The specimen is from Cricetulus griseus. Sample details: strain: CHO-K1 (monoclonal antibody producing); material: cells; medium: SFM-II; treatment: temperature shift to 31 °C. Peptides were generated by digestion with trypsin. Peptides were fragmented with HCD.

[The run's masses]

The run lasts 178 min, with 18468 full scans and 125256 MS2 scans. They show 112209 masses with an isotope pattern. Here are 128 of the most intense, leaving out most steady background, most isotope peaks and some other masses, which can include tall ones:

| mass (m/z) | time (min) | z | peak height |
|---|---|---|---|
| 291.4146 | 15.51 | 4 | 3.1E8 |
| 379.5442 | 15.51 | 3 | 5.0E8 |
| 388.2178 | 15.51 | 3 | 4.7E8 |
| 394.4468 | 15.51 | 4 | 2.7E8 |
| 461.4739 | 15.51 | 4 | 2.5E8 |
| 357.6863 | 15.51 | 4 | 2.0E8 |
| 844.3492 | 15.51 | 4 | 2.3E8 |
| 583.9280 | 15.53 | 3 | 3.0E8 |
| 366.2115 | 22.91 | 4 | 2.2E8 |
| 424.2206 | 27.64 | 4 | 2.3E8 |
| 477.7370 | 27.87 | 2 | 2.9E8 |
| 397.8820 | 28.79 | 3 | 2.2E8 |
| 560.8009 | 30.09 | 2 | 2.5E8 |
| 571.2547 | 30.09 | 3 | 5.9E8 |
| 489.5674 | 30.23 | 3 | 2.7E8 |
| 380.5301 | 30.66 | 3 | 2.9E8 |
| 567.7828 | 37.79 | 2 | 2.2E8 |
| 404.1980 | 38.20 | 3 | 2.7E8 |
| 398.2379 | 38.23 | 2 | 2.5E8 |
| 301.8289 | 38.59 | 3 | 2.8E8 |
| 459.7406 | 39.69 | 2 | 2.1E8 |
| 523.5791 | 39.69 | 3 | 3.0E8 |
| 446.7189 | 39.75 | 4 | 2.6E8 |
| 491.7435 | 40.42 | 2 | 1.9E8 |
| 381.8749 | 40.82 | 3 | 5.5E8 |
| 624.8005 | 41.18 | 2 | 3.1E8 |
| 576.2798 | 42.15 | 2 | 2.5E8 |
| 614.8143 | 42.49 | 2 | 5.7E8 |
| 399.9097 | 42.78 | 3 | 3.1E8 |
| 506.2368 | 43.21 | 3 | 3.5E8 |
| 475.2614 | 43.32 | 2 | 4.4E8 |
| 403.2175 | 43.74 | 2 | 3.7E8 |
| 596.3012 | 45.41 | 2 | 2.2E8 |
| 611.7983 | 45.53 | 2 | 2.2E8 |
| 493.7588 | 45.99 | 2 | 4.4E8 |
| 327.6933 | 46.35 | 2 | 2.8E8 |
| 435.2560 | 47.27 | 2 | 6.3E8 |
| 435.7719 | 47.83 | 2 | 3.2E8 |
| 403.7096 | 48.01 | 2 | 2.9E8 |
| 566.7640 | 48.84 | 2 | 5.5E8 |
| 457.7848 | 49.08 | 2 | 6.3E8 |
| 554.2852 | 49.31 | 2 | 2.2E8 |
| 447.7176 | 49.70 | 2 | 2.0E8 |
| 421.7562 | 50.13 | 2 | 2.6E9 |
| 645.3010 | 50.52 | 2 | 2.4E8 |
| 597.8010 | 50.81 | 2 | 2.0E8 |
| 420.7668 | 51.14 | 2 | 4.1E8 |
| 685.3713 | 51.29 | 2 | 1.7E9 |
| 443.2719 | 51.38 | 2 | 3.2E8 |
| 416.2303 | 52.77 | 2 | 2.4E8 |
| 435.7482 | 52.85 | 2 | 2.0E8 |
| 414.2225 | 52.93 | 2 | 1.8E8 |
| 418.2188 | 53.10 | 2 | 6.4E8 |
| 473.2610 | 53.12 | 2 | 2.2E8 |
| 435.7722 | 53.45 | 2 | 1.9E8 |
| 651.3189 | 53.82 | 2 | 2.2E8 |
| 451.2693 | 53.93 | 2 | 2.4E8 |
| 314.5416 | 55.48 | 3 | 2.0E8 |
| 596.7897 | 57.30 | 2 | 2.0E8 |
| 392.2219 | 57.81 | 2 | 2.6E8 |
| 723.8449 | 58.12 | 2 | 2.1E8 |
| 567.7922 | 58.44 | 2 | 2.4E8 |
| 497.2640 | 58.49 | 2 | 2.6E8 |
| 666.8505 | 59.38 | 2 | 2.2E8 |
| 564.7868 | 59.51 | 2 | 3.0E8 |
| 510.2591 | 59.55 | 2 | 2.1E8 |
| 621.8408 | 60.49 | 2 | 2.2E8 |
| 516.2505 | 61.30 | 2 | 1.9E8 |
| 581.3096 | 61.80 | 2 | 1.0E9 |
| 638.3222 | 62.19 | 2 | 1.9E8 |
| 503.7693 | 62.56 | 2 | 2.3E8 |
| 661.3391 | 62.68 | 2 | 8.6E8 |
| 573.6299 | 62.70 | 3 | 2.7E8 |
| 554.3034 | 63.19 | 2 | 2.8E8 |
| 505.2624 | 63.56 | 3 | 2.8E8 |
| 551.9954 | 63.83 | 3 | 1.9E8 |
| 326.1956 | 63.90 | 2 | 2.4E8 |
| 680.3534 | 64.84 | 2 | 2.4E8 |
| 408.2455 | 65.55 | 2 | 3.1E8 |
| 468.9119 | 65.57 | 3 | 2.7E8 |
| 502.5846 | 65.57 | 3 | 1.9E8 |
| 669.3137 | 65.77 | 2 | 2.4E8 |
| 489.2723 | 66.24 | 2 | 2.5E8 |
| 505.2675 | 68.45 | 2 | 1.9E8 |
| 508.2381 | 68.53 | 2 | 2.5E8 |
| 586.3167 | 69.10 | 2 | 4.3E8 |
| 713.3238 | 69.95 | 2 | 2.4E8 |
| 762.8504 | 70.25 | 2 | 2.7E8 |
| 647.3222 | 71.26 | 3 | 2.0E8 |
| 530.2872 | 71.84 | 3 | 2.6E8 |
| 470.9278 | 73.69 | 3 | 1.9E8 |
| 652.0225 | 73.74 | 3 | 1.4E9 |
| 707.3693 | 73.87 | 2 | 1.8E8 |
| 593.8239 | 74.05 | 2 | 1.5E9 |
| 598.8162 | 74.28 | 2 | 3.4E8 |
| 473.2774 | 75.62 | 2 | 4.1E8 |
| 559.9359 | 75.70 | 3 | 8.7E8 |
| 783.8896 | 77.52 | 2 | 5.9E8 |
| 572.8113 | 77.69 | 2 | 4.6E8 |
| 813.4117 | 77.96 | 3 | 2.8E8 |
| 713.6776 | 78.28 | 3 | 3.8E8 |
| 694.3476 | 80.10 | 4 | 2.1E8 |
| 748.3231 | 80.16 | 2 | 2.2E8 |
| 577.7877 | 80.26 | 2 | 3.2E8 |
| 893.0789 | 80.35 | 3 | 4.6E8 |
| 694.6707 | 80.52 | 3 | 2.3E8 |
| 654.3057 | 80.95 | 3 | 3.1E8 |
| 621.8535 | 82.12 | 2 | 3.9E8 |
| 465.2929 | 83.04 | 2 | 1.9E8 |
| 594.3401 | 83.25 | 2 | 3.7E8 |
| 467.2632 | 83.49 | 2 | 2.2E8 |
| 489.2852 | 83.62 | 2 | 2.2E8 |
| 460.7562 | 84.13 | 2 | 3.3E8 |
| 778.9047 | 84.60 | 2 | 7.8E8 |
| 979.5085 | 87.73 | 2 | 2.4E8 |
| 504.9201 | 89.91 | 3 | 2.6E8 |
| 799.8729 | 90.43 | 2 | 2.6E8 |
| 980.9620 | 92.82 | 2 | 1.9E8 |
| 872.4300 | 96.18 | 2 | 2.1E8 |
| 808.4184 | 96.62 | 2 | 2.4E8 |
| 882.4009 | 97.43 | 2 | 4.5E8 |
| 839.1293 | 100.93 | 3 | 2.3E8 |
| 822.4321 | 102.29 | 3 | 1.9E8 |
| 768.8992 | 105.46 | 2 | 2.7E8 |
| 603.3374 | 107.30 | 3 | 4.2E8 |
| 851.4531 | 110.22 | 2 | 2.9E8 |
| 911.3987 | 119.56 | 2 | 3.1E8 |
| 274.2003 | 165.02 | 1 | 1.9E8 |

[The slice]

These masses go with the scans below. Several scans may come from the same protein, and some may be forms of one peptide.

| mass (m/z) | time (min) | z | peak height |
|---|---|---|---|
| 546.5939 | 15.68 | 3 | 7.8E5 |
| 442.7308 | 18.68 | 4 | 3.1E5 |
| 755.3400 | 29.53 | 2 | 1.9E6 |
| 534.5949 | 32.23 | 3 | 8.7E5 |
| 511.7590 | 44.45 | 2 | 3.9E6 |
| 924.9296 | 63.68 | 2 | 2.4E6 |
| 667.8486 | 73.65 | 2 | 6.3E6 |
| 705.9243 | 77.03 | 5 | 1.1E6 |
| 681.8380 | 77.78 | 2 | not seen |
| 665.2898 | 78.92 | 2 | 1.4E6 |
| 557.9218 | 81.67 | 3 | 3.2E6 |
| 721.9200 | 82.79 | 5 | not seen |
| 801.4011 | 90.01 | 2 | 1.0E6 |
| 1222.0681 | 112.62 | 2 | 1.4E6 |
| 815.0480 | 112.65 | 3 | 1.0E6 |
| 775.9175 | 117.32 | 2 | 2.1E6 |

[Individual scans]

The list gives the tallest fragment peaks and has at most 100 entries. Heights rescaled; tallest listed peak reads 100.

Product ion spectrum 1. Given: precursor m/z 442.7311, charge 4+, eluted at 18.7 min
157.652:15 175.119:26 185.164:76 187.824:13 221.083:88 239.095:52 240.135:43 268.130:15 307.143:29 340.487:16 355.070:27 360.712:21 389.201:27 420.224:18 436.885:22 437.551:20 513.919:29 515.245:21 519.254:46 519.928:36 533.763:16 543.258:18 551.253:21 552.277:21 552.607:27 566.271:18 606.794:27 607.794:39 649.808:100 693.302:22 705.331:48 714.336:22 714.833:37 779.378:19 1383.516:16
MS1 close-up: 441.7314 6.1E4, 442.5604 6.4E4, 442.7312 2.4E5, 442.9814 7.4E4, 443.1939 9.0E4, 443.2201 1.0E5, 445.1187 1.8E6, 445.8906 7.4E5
Top candidate: IVKEPATHDNKDIC(cam)K
Probability: 99%
Lower-ranked matches: none
Ion assignments:
  307.143 y2
  420.224 y3
  268.130 y4(2+)
  389.201 y6(2+)
  515.245 y8(2+)
  649.808 y11(2+)
  714.336 y12(2+)
  519.254 y13(3+)
  552.277 y14(3+)
  705.331 y12-18(2+)
  185.164 a2
  552.607 y14(3+) isotope
  714.833 y12(2+) isotope

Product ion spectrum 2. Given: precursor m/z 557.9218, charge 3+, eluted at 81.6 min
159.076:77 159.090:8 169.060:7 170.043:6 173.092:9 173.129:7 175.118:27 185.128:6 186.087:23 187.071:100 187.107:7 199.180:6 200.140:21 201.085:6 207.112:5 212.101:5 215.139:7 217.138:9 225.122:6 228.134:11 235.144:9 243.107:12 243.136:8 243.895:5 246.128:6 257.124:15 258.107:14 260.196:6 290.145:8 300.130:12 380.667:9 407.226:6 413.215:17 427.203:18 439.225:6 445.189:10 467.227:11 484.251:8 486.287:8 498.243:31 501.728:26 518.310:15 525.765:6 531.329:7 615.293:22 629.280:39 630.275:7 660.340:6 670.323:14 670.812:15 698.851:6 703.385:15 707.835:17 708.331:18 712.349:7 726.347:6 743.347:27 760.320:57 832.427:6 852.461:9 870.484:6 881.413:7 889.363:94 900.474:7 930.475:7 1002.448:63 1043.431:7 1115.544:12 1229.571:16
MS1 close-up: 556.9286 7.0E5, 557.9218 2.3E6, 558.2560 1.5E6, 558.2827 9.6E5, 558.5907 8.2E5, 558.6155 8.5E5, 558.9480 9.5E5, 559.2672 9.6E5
Top candidate: GEAGQNLLEMMAHDR
Probability: 99%
Lower-ranked matches: none
Ion assignments:
  175.118 y1
  290.145 y2
  427.203 y3
  498.243 y4
  629.280 y5
  760.320 y6
  380.667 y6(2+)
  889.363 y7
  445.189 y7(2+)
  1002.448 y8
  501.728 y8(2+)
  1115.544 y9
  1229.571 y10
  615.293 y10(2+)
  707.835 y12(2+)
  743.347 y13(2+)
  187.071 b2
  258.107 b3
  670.323 b7
  670.812 y11-17(2+)
  169.060 b2-18
  159.076 a2
  173.092 int EA-28
  186.087 int GQ
  200.140 int NL-28
  201.085 int EA
  215.139 int LE-28
  225.122 int LE-18
  228.134 int NL
  243.107 int QN
  243.136 int LE
  257.124 int AGQ
  300.130 int GQN
  413.215 int GQNL
  708.331 y12(2+) isotope

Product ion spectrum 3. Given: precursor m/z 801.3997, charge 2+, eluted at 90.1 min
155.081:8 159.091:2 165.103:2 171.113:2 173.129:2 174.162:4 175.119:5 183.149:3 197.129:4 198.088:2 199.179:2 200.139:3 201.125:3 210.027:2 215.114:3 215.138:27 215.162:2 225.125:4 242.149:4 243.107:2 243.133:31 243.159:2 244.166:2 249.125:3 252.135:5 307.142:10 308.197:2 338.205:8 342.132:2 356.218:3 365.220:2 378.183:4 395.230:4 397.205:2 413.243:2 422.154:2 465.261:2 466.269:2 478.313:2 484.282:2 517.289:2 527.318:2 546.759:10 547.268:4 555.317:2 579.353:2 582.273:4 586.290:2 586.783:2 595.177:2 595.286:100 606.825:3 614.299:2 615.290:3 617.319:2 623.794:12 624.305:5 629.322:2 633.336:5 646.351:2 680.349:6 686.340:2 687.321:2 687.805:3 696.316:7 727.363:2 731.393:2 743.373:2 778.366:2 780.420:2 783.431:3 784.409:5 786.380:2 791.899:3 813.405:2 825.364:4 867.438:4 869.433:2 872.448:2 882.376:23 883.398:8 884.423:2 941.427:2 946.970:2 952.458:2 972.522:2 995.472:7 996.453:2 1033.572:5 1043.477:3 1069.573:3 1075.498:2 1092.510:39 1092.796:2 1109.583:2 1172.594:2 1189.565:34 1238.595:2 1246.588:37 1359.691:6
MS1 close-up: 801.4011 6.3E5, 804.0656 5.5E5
Top candidate: ELLGPPLGENGFAC(cam)K
Probability: 99%
Lower-ranked matches: none
Ion assignments:
  307.142 y2
  378.183 y3
  582.273 y5
  696.316 y6
  825.364 y7
  882.376 y8
  995.472 y9
  1092.510 y10
  546.759 y10(2+)
  1189.565 y11
  595.286 y11(2+)
  1246.588 y12
  623.794 y12(2+)
  1359.691 y13
  680.349 y13(2+)
  243.133 b2
  356.218 b3
  413.243 b4
  1075.498 y10-17
  586.290 y11-18(2+)
  586.783 y11-17(2+)
  615.290 y12-17(2+)
  225.125 b2-18
  338.205 b3-18
  395.230 b4-18
  215.138 a2
  155.081 int GP
  171.113 int LG
  252.135 int GPP
  308.197 int PPL
  365.220 int LGPP
  397.205 int PLGE

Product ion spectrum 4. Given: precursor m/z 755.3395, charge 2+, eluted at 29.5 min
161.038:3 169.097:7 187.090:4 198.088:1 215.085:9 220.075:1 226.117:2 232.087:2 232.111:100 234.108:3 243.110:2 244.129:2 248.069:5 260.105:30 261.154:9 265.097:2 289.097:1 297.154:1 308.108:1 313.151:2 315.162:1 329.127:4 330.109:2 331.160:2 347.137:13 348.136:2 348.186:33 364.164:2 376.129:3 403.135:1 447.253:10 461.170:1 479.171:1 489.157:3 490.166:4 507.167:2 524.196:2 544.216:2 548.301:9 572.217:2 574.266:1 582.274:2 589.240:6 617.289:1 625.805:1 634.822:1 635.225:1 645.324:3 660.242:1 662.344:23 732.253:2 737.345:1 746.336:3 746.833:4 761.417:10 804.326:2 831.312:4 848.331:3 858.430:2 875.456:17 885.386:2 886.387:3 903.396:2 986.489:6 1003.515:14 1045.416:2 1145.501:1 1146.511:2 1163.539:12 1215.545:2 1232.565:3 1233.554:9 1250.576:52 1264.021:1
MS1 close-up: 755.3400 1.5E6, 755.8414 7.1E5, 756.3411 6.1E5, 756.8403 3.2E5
Top candidate: C(cam)VSC(cam)QNVNTVSNK
Probability: 99%
Lower-ranked matches: none
Ion assignments:
  261.154 y2
  348.186 y3
  447.253 y4
  548.301 y5
  662.344 y6
  761.417 y7
  875.456 y8
  1003.515 y9
  1163.539 y10
  582.274 y10(2+)
  1250.576 y11
  260.105 b2
  347.137 b3
  507.167 b4
  635.225 b5
  848.331 b7
  244.129 y2-17
  331.160 y3-17
  645.324 y6-17
  858.430 y8-17
  986.489 y9-17
  1146.511 y10-17
  1232.565 y11-18
  1233.554 y11-17
  329.127 b3-18
  489.157 b4-18
  831.312 b7-17
  1045.416 b9-18
  232.111 a2
  479.171 a4
  746.336 p-18(2+)
  746.833 p-17(2+)
  220.075 int SC(cam)-28
  243.110 int QN
  248.069 int SC(cam)
  289.097 int C(cam)Q
  376.129 int SC(cam)Q
  403.135 int C(cam)QN
  490.166 int SC(cam)QN

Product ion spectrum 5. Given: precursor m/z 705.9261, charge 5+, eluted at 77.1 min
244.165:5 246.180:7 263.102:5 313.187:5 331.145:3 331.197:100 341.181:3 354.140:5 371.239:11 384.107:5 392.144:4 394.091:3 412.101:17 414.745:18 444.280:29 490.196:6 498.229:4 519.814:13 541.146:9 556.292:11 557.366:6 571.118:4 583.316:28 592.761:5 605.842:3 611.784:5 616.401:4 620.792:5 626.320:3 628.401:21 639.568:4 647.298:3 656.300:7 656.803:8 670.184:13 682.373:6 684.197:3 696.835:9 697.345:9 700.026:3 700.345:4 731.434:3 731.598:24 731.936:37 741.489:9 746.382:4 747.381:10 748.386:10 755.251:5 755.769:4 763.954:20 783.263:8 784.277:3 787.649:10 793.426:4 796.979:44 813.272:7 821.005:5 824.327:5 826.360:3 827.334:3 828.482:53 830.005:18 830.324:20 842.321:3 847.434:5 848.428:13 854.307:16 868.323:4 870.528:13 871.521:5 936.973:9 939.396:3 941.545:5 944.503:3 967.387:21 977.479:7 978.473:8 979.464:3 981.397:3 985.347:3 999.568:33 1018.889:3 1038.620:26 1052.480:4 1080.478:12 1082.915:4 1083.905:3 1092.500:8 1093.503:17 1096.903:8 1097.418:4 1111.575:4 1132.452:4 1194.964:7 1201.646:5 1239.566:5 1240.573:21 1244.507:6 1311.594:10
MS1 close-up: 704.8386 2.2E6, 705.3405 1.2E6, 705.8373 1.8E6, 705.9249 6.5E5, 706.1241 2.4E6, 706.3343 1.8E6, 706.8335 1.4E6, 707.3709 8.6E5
Top candidate: SHETDGGSAHGDEDDDGPHFEPVVPLPDKIEVK
Probability: 90%
Lower-ranked matches: none
Ion assignments:
  246.180 y2
  616.401 y5
  731.434 y6
  828.482 y7
  414.745 y7(2+)
  1038.620 y9
  519.814 y9(2+)
  354.140 b3
  842.321 b9
  490.196 b10(2+)
  755.769 b15(2+)
  639.568 b19(3+)
  1096.903 b21(2+)
  731.598 b21(3+)
  763.954 b22(3+)
  1194.964 b23(2+)
  796.979 b23(3+)
  1244.507 b24(2+)
  830.005 b24(3+)
  341.181 int PDK
  682.373 int PDKIEV
  731.936 b21(3+) isotope
Likely also present: AVFDETYPDPVR [z=2] - y3 371.239, y5 583.316, y6 746.382, b7 826.360, y7 847.434

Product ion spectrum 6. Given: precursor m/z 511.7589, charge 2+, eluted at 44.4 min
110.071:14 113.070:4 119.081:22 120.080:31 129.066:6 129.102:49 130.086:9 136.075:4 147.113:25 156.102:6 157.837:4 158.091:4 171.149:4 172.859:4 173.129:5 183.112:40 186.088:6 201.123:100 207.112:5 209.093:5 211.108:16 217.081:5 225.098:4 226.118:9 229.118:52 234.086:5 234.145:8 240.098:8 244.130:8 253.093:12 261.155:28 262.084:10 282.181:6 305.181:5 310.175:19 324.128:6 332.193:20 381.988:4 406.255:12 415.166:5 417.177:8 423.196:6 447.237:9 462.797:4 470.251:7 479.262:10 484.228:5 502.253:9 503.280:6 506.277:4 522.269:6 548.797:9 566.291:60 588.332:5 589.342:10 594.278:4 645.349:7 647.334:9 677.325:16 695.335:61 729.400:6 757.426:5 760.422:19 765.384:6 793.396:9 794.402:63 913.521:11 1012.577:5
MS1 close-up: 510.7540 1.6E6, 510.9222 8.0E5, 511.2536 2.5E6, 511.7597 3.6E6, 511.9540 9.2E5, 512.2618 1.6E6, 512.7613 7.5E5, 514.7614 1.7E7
Top candidate: EVVESFANK
Probability: 99%
Lower-ranked matches: none
Ion assignments:
  147.113 y1
  261.155 y2
  332.193 y3
  479.262 y4
  566.291 y5
  695.335 y6
  794.402 y7
  447.237 y8(2+)
  229.118 b2
  129.102 y1-18
  130.086 y1-17
  244.130 y2-17
  677.325 y6-18
  211.108 b2-18
  310.175 b3-18
  201.123 a2
  158.091 int AN-28
  186.088 int AN
  217.081 int ES
  120.080 Imm-F
Likely also present: DHAVVVGVYRPPPK [z=3] - b2 253.093, b3 324.128, b4 423.196, b5 522.269, y8 913.521

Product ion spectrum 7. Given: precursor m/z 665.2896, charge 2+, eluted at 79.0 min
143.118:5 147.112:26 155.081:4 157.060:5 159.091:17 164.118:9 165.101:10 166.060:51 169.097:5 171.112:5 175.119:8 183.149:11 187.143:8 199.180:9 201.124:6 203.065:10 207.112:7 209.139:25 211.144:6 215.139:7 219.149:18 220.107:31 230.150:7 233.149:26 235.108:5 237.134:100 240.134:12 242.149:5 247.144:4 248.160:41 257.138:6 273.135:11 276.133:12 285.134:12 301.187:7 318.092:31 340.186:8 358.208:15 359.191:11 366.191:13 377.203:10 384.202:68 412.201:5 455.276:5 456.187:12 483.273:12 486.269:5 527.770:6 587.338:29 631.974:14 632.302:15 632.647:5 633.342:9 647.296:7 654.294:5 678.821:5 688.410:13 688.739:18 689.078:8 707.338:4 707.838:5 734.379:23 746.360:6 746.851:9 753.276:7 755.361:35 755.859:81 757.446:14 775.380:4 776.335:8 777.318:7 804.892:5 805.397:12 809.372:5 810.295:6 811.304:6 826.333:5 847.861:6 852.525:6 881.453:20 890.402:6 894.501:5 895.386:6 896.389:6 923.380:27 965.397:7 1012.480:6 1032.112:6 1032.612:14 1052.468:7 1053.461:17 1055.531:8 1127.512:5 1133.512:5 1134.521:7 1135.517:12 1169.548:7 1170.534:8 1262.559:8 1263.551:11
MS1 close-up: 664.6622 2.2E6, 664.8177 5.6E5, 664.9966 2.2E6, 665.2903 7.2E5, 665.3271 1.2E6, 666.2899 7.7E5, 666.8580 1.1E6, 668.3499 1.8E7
Top candidate: SDDMFTFQGPGK
Probability: 90%
Lower-ranked matches: none
Ion assignments:
  147.112 y1
  301.187 y3
  358.208 y4
  486.269 y5
  633.342 y6
  734.379 y7
  881.453 y8
  1012.480 y9
  1127.512 y10
  203.065 b2
  318.092 b3

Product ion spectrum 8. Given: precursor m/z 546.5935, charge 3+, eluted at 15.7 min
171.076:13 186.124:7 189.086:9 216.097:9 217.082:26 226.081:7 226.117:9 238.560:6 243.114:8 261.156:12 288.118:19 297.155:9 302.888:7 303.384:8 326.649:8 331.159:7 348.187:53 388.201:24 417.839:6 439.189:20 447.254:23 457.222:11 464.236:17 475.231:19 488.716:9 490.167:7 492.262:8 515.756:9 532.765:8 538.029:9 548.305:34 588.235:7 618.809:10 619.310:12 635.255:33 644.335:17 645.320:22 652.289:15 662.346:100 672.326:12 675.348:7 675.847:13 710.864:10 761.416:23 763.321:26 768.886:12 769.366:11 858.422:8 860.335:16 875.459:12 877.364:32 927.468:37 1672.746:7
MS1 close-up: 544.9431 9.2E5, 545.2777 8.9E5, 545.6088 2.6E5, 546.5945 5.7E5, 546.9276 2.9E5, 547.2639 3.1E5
Against scan 4, this peptide measures about 128.09 Da heavier. Recurring here: scan 4's y2, y3, y4, y5, y6, y7 and y8. Moved by the same mass: that scan's b2 to 388.201 (b3 here), b3 to 475.231 (b4 here), b4 to 635.255 (b5 here), b5 to 763.321 (b6 here).
Top candidate: KC(cam)VSC(cam)QNVNTVSNK
Probability: 99%
Lower-ranked matches: none
Ion assignments:
  261.156 y2
  348.187 y3
  447.254 y4
  548.305 y5
  662.346 y6
  761.416 y7
  875.459 y8
  388.201 b3
  475.231 b4
  635.255 b5
  763.321 b6
  877.364 b7
  439.189 b7(2+)
  488.716 b8(2+)
  331.159 y3-17
  644.335 y6-18
  645.320 y6-17
  858.422 y8-17
  457.222 b4-18
  860.335 b7-17
  216.097 int NT
  490.167 int SC(cam)QN

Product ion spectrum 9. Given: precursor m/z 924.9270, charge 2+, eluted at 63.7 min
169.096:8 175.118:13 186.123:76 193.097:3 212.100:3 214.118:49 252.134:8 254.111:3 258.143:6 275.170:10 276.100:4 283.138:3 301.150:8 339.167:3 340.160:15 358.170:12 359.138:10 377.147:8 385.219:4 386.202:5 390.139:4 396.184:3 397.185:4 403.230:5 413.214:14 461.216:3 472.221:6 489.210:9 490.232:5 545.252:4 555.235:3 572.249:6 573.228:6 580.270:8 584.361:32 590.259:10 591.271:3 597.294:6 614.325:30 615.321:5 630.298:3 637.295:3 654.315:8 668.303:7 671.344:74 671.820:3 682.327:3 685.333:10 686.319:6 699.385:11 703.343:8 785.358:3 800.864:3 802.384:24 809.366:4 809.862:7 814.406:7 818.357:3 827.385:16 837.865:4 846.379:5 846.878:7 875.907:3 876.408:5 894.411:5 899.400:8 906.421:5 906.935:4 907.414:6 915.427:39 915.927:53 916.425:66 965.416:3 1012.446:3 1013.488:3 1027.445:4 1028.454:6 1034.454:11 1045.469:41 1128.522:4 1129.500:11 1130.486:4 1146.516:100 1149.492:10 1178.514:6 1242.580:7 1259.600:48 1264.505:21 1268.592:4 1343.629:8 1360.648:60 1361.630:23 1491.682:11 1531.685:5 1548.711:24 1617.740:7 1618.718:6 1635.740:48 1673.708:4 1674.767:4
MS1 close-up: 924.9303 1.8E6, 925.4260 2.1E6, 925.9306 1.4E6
Top candidate: NVSGMTLTENMGPNQQK
Probability: 99%
Lower-ranked matches: none
Ion assignments:
  275.170 y2
  403.230 y3
  614.325 y5
  671.344 y6
  802.384 y7
  916.425 y8
  1045.469 y9
  1146.516 y10
  1259.600 y11
  630.298 y11(2+)
  1360.648 y12
  1491.682 y13
  1548.711 y14
  1635.740 y15
  214.118 b2
  301.150 b3
  358.170 b4
  489.210 b5
  590.259 b6
  703.343 b7
  1178.514 b11
  258.143 y2-17
  385.219 y3-18
  386.202 y3-17
  597.294 y5-17
  654.315 y6-17
  785.358 y7-17
  899.400 y8-17
  1242.580 y11-17
  1343.629 y12-17
  671.820 y12-18(2+)
  1531.685 y14-17
  1617.740 y15-18
  1618.718 y15-17
  809.366 y15-18(2+)
  809.862 y15-17(2+)
  283.138 b3-18
  340.160 b4-18
  572.249 b6-18
  573.228 b6-17
  685.333 b7-18
  686.319 b7-17
  915.427 b9-18
  186.123 a2
  461.216 a5
  915.927 p-18(2+)
  212.100 int PN
  276.100 int SGM
  377.147 int SGMT

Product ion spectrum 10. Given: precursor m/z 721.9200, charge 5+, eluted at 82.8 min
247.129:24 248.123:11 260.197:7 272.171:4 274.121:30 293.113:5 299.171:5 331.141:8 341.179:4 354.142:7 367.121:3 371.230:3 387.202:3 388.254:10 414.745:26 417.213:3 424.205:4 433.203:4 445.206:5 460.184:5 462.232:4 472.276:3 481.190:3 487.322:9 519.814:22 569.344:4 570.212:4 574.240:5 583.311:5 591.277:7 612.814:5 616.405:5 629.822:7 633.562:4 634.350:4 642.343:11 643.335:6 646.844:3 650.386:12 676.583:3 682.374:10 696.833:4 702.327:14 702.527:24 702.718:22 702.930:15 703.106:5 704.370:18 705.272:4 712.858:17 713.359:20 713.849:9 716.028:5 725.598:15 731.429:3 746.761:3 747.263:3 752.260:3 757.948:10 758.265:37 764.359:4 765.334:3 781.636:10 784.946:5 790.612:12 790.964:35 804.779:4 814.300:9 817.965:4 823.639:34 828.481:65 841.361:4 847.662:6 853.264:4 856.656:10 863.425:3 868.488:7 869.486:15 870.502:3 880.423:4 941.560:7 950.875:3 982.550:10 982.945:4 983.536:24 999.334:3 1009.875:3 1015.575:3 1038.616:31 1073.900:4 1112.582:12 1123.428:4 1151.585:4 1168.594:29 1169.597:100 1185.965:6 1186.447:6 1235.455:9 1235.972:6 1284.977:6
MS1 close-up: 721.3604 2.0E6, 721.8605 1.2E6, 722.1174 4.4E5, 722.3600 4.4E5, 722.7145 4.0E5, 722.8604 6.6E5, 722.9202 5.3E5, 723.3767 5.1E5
Relative to scan 5, the neutral mass is about 79.97 Da heavier. The peaks in common include scan 5's b3, y5, y6, y7, y7(2+), y9 and y9(2+). Moved by the same mass, divided by the ion's charge: that scan's b21(3+) to 758.265, b22(3+) to 790.612, b23(3+) to 823.639, b24(3+) to 856.656.
Top candidate: SHETDGGS(ph)AHGDEDDDGPHFEPVVPLPDKIEVK
Probability: 65%
Lower-ranked matches: S(ph)HETDGGSAHGDEDDDGPHFEPVVPLPDKIEVK (confidence 10%); another sequence or form (confidence 25%)
Ion assignments under the best match:
  616.405 y5
  731.429 y6
  828.481 y7
  414.745 y7(2+)
  941.560 y8
  1038.616 y9
  519.814 y9(2+)
  569.344 y10(2+)
  634.350 y17(3+)
  354.142 b3
  570.212 b5
  853.264 b16(2+)
  758.265 b21(3+)
  790.612 b22(3+)
  823.639 b23(3+)
  856.656 b24(3+)
  481.190 b10-98(2+)
  746.761 b15-98(2+)
  1185.965 b23-98(2+)
  702.327 p-98(5+)
  341.179 int PDK
  371.230 int KIE
  583.311 int PDKIE
  682.374 int PDKIEV
  702.527 p-98(5+) isotope
  747.263 b15-98(2+) isotope

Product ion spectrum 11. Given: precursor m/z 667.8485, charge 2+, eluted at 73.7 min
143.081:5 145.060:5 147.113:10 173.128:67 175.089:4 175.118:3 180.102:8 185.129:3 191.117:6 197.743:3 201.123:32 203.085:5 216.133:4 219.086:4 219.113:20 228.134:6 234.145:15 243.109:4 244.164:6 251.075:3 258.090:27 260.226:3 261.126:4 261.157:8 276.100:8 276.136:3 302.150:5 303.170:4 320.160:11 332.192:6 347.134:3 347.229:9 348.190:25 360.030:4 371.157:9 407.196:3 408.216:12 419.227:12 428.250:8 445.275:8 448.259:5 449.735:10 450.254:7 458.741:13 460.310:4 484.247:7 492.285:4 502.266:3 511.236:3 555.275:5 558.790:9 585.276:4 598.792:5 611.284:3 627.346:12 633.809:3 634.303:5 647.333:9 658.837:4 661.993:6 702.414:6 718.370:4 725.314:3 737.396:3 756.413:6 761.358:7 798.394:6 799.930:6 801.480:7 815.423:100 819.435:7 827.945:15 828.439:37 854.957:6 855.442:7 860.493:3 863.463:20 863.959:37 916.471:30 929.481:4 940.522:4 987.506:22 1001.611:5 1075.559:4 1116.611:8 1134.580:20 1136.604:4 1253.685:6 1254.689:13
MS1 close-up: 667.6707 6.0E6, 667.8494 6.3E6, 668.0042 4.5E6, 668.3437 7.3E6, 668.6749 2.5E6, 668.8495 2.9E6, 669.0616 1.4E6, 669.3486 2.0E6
Top candidate: SIFATPASDLANK
Probability: 99%
Lower-ranked matches: none
Ion assignments:
  147.113 y1
  261.157 y2
  332.192 y3
  445.275 y4
  647.333 y6
  718.370 y7
  815.423 y8
  408.216 y8(2+)
  916.471 y9
  458.741 y9(2+)
  987.506 y10
  1134.580 y11
  201.123 b2
  348.190 b3
  419.227 b4
  428.250 y4-17
  798.394 y8-17
  449.735 y9-18(2+)
  558.790 y11-18(2+)
  502.266 b5-18
  173.128 a2
  185.129 int LA
  191.117 int FA-28
  219.113 int FA
  302.150 int FAT-18
  320.160 int FAT
  371.157 int PASD
  555.275 int PASDLA

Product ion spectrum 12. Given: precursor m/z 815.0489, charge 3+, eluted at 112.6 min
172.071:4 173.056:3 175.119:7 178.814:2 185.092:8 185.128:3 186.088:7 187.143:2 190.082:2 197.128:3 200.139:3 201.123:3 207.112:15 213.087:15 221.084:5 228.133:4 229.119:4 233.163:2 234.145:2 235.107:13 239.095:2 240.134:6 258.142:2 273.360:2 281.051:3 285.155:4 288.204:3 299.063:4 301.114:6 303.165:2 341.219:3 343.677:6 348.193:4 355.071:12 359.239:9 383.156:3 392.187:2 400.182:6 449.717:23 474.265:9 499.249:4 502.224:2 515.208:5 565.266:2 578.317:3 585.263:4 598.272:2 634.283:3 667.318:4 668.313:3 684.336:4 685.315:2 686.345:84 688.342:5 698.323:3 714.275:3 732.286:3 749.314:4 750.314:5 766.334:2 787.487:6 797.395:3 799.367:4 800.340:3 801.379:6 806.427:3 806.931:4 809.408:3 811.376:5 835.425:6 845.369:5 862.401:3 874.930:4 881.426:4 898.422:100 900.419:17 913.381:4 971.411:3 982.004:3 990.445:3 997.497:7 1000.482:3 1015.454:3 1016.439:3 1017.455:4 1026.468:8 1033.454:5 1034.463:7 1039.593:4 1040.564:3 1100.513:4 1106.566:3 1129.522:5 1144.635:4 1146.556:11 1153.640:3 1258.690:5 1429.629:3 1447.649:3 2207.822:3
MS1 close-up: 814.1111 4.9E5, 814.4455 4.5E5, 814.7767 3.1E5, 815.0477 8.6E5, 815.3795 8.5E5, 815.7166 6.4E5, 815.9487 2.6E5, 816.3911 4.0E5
Top candidate: SFLGNDDIGNLDGQVPDPDDLAR
Probability: 99%
Lower-ranked matches: none
Ion assignments:
  175.119 y1
  359.239 y3
  474.265 y4
  686.345 y6
  343.677 y6(2+)
  801.379 y7
  898.422 y8
  449.717 y8(2+)
  997.497 y9
  499.249 y9(2+)
  235.107 b2
  348.193 b3
  634.283 b6
  749.314 b7
  862.401 b8
  1033.454 b10
  1146.556 b11
  392.187 y7-18(2+)
  502.224 b5-17
  732.286 b7-17
  845.369 b8-17
  1015.454 b10-18
  1016.439 b10-17
  1129.522 b11-17
  1429.629 b14-17
  207.112 a2
  172.071 int GN
  173.056 int DG
  185.092 int PD-28
  185.128 int LA
  186.088 int GQ
  197.128 int VP
  200.139 int NL-28
  201.123 int DI-28
  213.087 int PD
  228.133 int NL
  229.119 int DI
  285.155 int LGN
  301.114 int DGQ
  400.182 int LGND

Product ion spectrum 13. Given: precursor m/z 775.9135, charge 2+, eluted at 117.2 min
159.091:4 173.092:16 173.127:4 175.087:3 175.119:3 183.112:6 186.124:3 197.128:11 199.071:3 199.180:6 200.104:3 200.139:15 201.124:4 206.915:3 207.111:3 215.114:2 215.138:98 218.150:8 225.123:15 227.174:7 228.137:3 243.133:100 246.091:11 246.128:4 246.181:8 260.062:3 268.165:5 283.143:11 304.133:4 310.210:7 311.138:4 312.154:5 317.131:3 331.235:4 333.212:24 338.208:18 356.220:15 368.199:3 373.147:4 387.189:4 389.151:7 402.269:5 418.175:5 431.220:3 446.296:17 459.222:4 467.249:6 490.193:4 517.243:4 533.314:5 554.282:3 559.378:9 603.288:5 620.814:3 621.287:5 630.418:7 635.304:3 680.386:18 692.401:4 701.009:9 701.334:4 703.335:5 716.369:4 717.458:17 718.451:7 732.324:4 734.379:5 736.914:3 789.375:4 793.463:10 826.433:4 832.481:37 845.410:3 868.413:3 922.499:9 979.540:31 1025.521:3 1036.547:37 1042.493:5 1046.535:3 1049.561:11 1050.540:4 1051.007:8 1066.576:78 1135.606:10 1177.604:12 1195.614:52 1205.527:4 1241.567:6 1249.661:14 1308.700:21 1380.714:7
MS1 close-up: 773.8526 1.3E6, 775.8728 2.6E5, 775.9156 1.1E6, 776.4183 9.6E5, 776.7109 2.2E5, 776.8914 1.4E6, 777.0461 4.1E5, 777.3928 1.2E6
Top candidate: ELLESFDSALLSVK
Probability: 99%
Lower-ranked matches: none
Ion assignments:
  246.181 y2
  333.212 y3
  446.296 y4
  559.378 y5
  630.418 y6
  717.458 y7
  832.481 y8
  979.540 y9
  1066.576 y10
  1195.614 y11
  1308.700 y12
  243.133 b2
  356.220 b3
  1049.561 y10-17
  1177.604 y11-18
  225.123 b2-18
  338.208 b3-18
  467.249 b4-18
  554.282 b5-18
  215.138 a2
  173.127 int LS-28
  183.112 int LS-18
  199.180 int LL-28
  201.124 int LS
  227.174 int LL
  387.189 int DSAL
Likely also present: TAMNVNEIFMAIAK [z=2] - b2 173.092, y2 218.150, b3 304.133, y3 331.235, y4 402.269, b4 418.175, b5 517.243, y5 533.314, y7 793.463, y8 922.499, y9 1036.547, y11 1249.661

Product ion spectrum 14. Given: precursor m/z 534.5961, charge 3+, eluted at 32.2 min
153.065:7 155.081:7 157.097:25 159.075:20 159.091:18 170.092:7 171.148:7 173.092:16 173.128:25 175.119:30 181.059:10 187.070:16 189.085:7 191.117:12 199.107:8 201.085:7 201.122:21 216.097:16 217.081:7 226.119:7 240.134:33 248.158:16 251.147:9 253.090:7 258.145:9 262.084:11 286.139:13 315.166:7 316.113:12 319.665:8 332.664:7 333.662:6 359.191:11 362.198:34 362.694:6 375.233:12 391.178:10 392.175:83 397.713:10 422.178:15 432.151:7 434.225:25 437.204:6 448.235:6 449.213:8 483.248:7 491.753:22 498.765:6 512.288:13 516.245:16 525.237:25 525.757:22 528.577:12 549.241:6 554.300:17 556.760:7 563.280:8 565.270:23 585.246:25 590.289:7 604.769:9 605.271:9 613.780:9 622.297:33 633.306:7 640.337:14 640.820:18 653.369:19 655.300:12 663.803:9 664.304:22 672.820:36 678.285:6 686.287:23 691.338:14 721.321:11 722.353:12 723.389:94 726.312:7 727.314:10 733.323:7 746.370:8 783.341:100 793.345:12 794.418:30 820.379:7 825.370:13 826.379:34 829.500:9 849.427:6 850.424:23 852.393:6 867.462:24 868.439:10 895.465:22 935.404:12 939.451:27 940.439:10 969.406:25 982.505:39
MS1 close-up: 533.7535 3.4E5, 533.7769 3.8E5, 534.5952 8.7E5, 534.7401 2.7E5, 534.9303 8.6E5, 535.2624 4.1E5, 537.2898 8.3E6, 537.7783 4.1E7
Top candidate: GTVTNM(ox)STAPNHTVR
Probability: 90%
Lower-ranked matches: none
Ion assignments:
  175.119 y1
  375.233 y3
  512.288 y4
  723.389 y6
  362.198 y6(2+)
  794.418 y7
  397.713 y7(2+)
  895.465 y8
  448.235 y8(2+)
  982.505 y9
  491.753 y9(2+)
  565.270 y10(2+)
  622.297 y11(2+)
  672.820 y12(2+)
  722.353 y13(2+)
  159.075 b2
  258.145 b3
  359.191 b4
  483.248 y9-17(2+)
  556.760 y10-17(2+)
  613.780 y11-17(2+)
  640.820 y12-64(2+)
  663.803 y12-18(2+)
  664.304 y12-17(2+)
  240.134 b3-18
  605.271 b12-18(2+)
  315.166 int VTN
Likely also present: HDGKEVDEGAWETK [z=3] - y2 248.158, b2 253.090, y4 563.280, y6 691.338, y7 820.379, y8 935.404

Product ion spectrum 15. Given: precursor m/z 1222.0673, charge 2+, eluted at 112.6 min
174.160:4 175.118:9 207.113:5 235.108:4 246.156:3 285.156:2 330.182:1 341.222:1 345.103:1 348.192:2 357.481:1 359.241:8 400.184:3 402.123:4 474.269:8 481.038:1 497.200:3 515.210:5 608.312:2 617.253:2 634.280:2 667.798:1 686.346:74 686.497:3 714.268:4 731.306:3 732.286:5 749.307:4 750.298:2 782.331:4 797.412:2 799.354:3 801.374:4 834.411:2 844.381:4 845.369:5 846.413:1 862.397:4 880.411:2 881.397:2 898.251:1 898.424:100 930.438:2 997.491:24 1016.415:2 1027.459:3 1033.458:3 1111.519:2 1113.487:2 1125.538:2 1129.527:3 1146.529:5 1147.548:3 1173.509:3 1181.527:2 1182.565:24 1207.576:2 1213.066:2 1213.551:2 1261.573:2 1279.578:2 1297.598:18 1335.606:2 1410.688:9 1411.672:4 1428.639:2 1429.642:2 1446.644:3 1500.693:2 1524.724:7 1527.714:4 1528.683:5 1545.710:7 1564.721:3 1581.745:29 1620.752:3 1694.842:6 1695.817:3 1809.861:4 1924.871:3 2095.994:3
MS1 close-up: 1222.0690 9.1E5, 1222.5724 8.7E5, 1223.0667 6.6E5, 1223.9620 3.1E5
The same neutral mass as scan 12, in a different charge state and at about the same time. The peaks in common include scan 12's b10, y1, y3, y4, y6, y7, y8 and y9.
Top candidate: SFLGNDDIGNLDGQVPDPDDLAR
Probability: 99%
Lower-ranked matches: none
Ion assignments:
  175.118 y1
  246.156 y2
  359.241 y3
  474.269 y4
  686.346 y6
  801.374 y7
  898.424 y8
  997.491 y9
  1125.538 y10
  1182.565 y11
  1297.598 y12
  1410.688 y13
  1524.724 y14
  1581.745 y15
  1694.842 y16
  1809.861 y17
  1924.871 y18
  235.108 b2
  348.192 b3
  634.280 b6
  749.307 b7
  862.397 b8
  1033.458 b10
  1146.529 b11
  1261.573 b12
  1446.644 b14
  1545.710 b15
  880.411 y8-18
  881.397 y8-17
  1279.578 y12-18
  1564.721 y15-17
  330.182 b3-18
  617.253 b6-17
  731.306 b7-18
  732.286 b7-17
  844.381 b8-18
  845.369 b8-17
  1016.415 b10-17
  1129.527 b11-17
  1428.639 b14-18
  1429.642 b14-17
  1527.714 b15-18
  1528.683 b15-17
  207.113 a2
  1213.066 p-18(2+)
  1213.551 p-17(2+)
  285.156 int LGN
  345.103 int NDD
  400.184 int LGND
  402.123 int GNDD

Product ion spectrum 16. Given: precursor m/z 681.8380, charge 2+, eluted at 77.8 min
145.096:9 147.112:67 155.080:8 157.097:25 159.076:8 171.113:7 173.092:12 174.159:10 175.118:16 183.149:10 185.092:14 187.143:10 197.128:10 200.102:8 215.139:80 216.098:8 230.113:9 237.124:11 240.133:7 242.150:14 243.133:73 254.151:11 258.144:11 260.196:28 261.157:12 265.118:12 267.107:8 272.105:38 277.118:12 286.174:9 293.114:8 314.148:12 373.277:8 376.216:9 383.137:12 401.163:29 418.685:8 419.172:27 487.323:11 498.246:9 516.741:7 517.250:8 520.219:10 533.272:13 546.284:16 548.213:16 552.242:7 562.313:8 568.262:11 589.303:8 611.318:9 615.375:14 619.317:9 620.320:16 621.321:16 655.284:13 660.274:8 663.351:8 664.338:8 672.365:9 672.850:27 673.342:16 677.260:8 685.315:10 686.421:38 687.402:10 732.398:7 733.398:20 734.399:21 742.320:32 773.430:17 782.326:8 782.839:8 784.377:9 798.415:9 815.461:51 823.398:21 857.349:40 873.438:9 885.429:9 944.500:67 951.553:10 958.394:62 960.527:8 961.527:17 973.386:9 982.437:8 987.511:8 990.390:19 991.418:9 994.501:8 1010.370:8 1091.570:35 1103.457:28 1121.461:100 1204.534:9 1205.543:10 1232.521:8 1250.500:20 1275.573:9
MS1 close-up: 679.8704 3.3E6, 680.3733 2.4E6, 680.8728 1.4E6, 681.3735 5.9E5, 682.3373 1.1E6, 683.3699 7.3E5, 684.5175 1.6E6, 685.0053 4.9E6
Top candidate: C(pyrocam)KFEEAQNILK
Probability: 75%
Lower-ranked matches: another sequence or form (confidence 25%)
Ion assignments:
  147.112 y1
  260.196 y2
  373.277 y3
  487.323 y4
  615.375 y5
  686.421 y6
  815.461 y7
  944.500 y8
  1091.570 y9
  546.284 y9(2+)
  272.105 b2
  419.172 b3
  548.213 b4
  677.260 b5
  990.390 b8
  552.242 b9(2+)
  401.163 b3-18
  973.386 b8-17
  520.219 a4

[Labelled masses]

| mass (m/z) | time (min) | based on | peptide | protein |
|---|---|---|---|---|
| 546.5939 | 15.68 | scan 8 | KC(cam)VSC(cam)QNVNTVSNK | Ranbp2 |
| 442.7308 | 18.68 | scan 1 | IVKEPATHDNKDIC(cam)K | Ranbp2 |
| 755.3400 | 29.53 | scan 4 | C(cam)VSC(cam)QNVNTVSNK | Ranbp2 |
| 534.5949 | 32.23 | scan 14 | GTVTNM(ox)STAPNHTVR | Ranbp2 |
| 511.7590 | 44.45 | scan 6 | EVVESFANK | Ranbp2 |
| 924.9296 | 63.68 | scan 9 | NVSGMTLTENMGPNQQK | Ranbp2 |
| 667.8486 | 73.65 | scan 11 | SIFATPASDLANK | Ranbp2 |
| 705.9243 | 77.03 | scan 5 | SHETDGGSAHGDEDDDGPHFEPVVPLPDKIEVK | Ranbp2 |
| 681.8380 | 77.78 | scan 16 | C(pyrocam)KFEEAQNILK (uncertain) | Ranbp2, if the peptide is right |
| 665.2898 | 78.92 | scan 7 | SDDMFTFQGPGK | Ranbp2 |
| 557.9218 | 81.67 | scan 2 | GEAGQNLLEMMAHDR | Ranbp2 |
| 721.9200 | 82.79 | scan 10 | SHETDGGS(ph)AHGDEDDDGPHFEPVVPLPDKIEVK (uncertain) | Ranbp2, if the peptide is right |
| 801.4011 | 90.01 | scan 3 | ELLGPPLGENGFAC(cam)K | Ranbp2 |
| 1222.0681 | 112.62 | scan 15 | SFLGNDDIGNLDGQVPDPDDLAR | Ranbp2 |
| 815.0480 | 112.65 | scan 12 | SFLGNDDIGNLDGQVPDPDDLAR | Ranbp2 |
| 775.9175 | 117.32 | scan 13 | ELLESFDSALLSVK | Ranbp2 |

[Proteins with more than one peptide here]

- Scans 1, 2, 3, 4, 5, 6, 7, 8, 9, 11, 12, 13, 14 and 15: 13 peptides of E3 SUMO-protein ligase RanBP2 (Ranbp2, A0A8C2QC64). These scans cover residues 257-270, 336-350, 371-379, 399-421, 1103-1119, 1126-1183, 1305-1334 and 1369-1397 of its 3094 residues. Scans 10 and 16 may belong here too.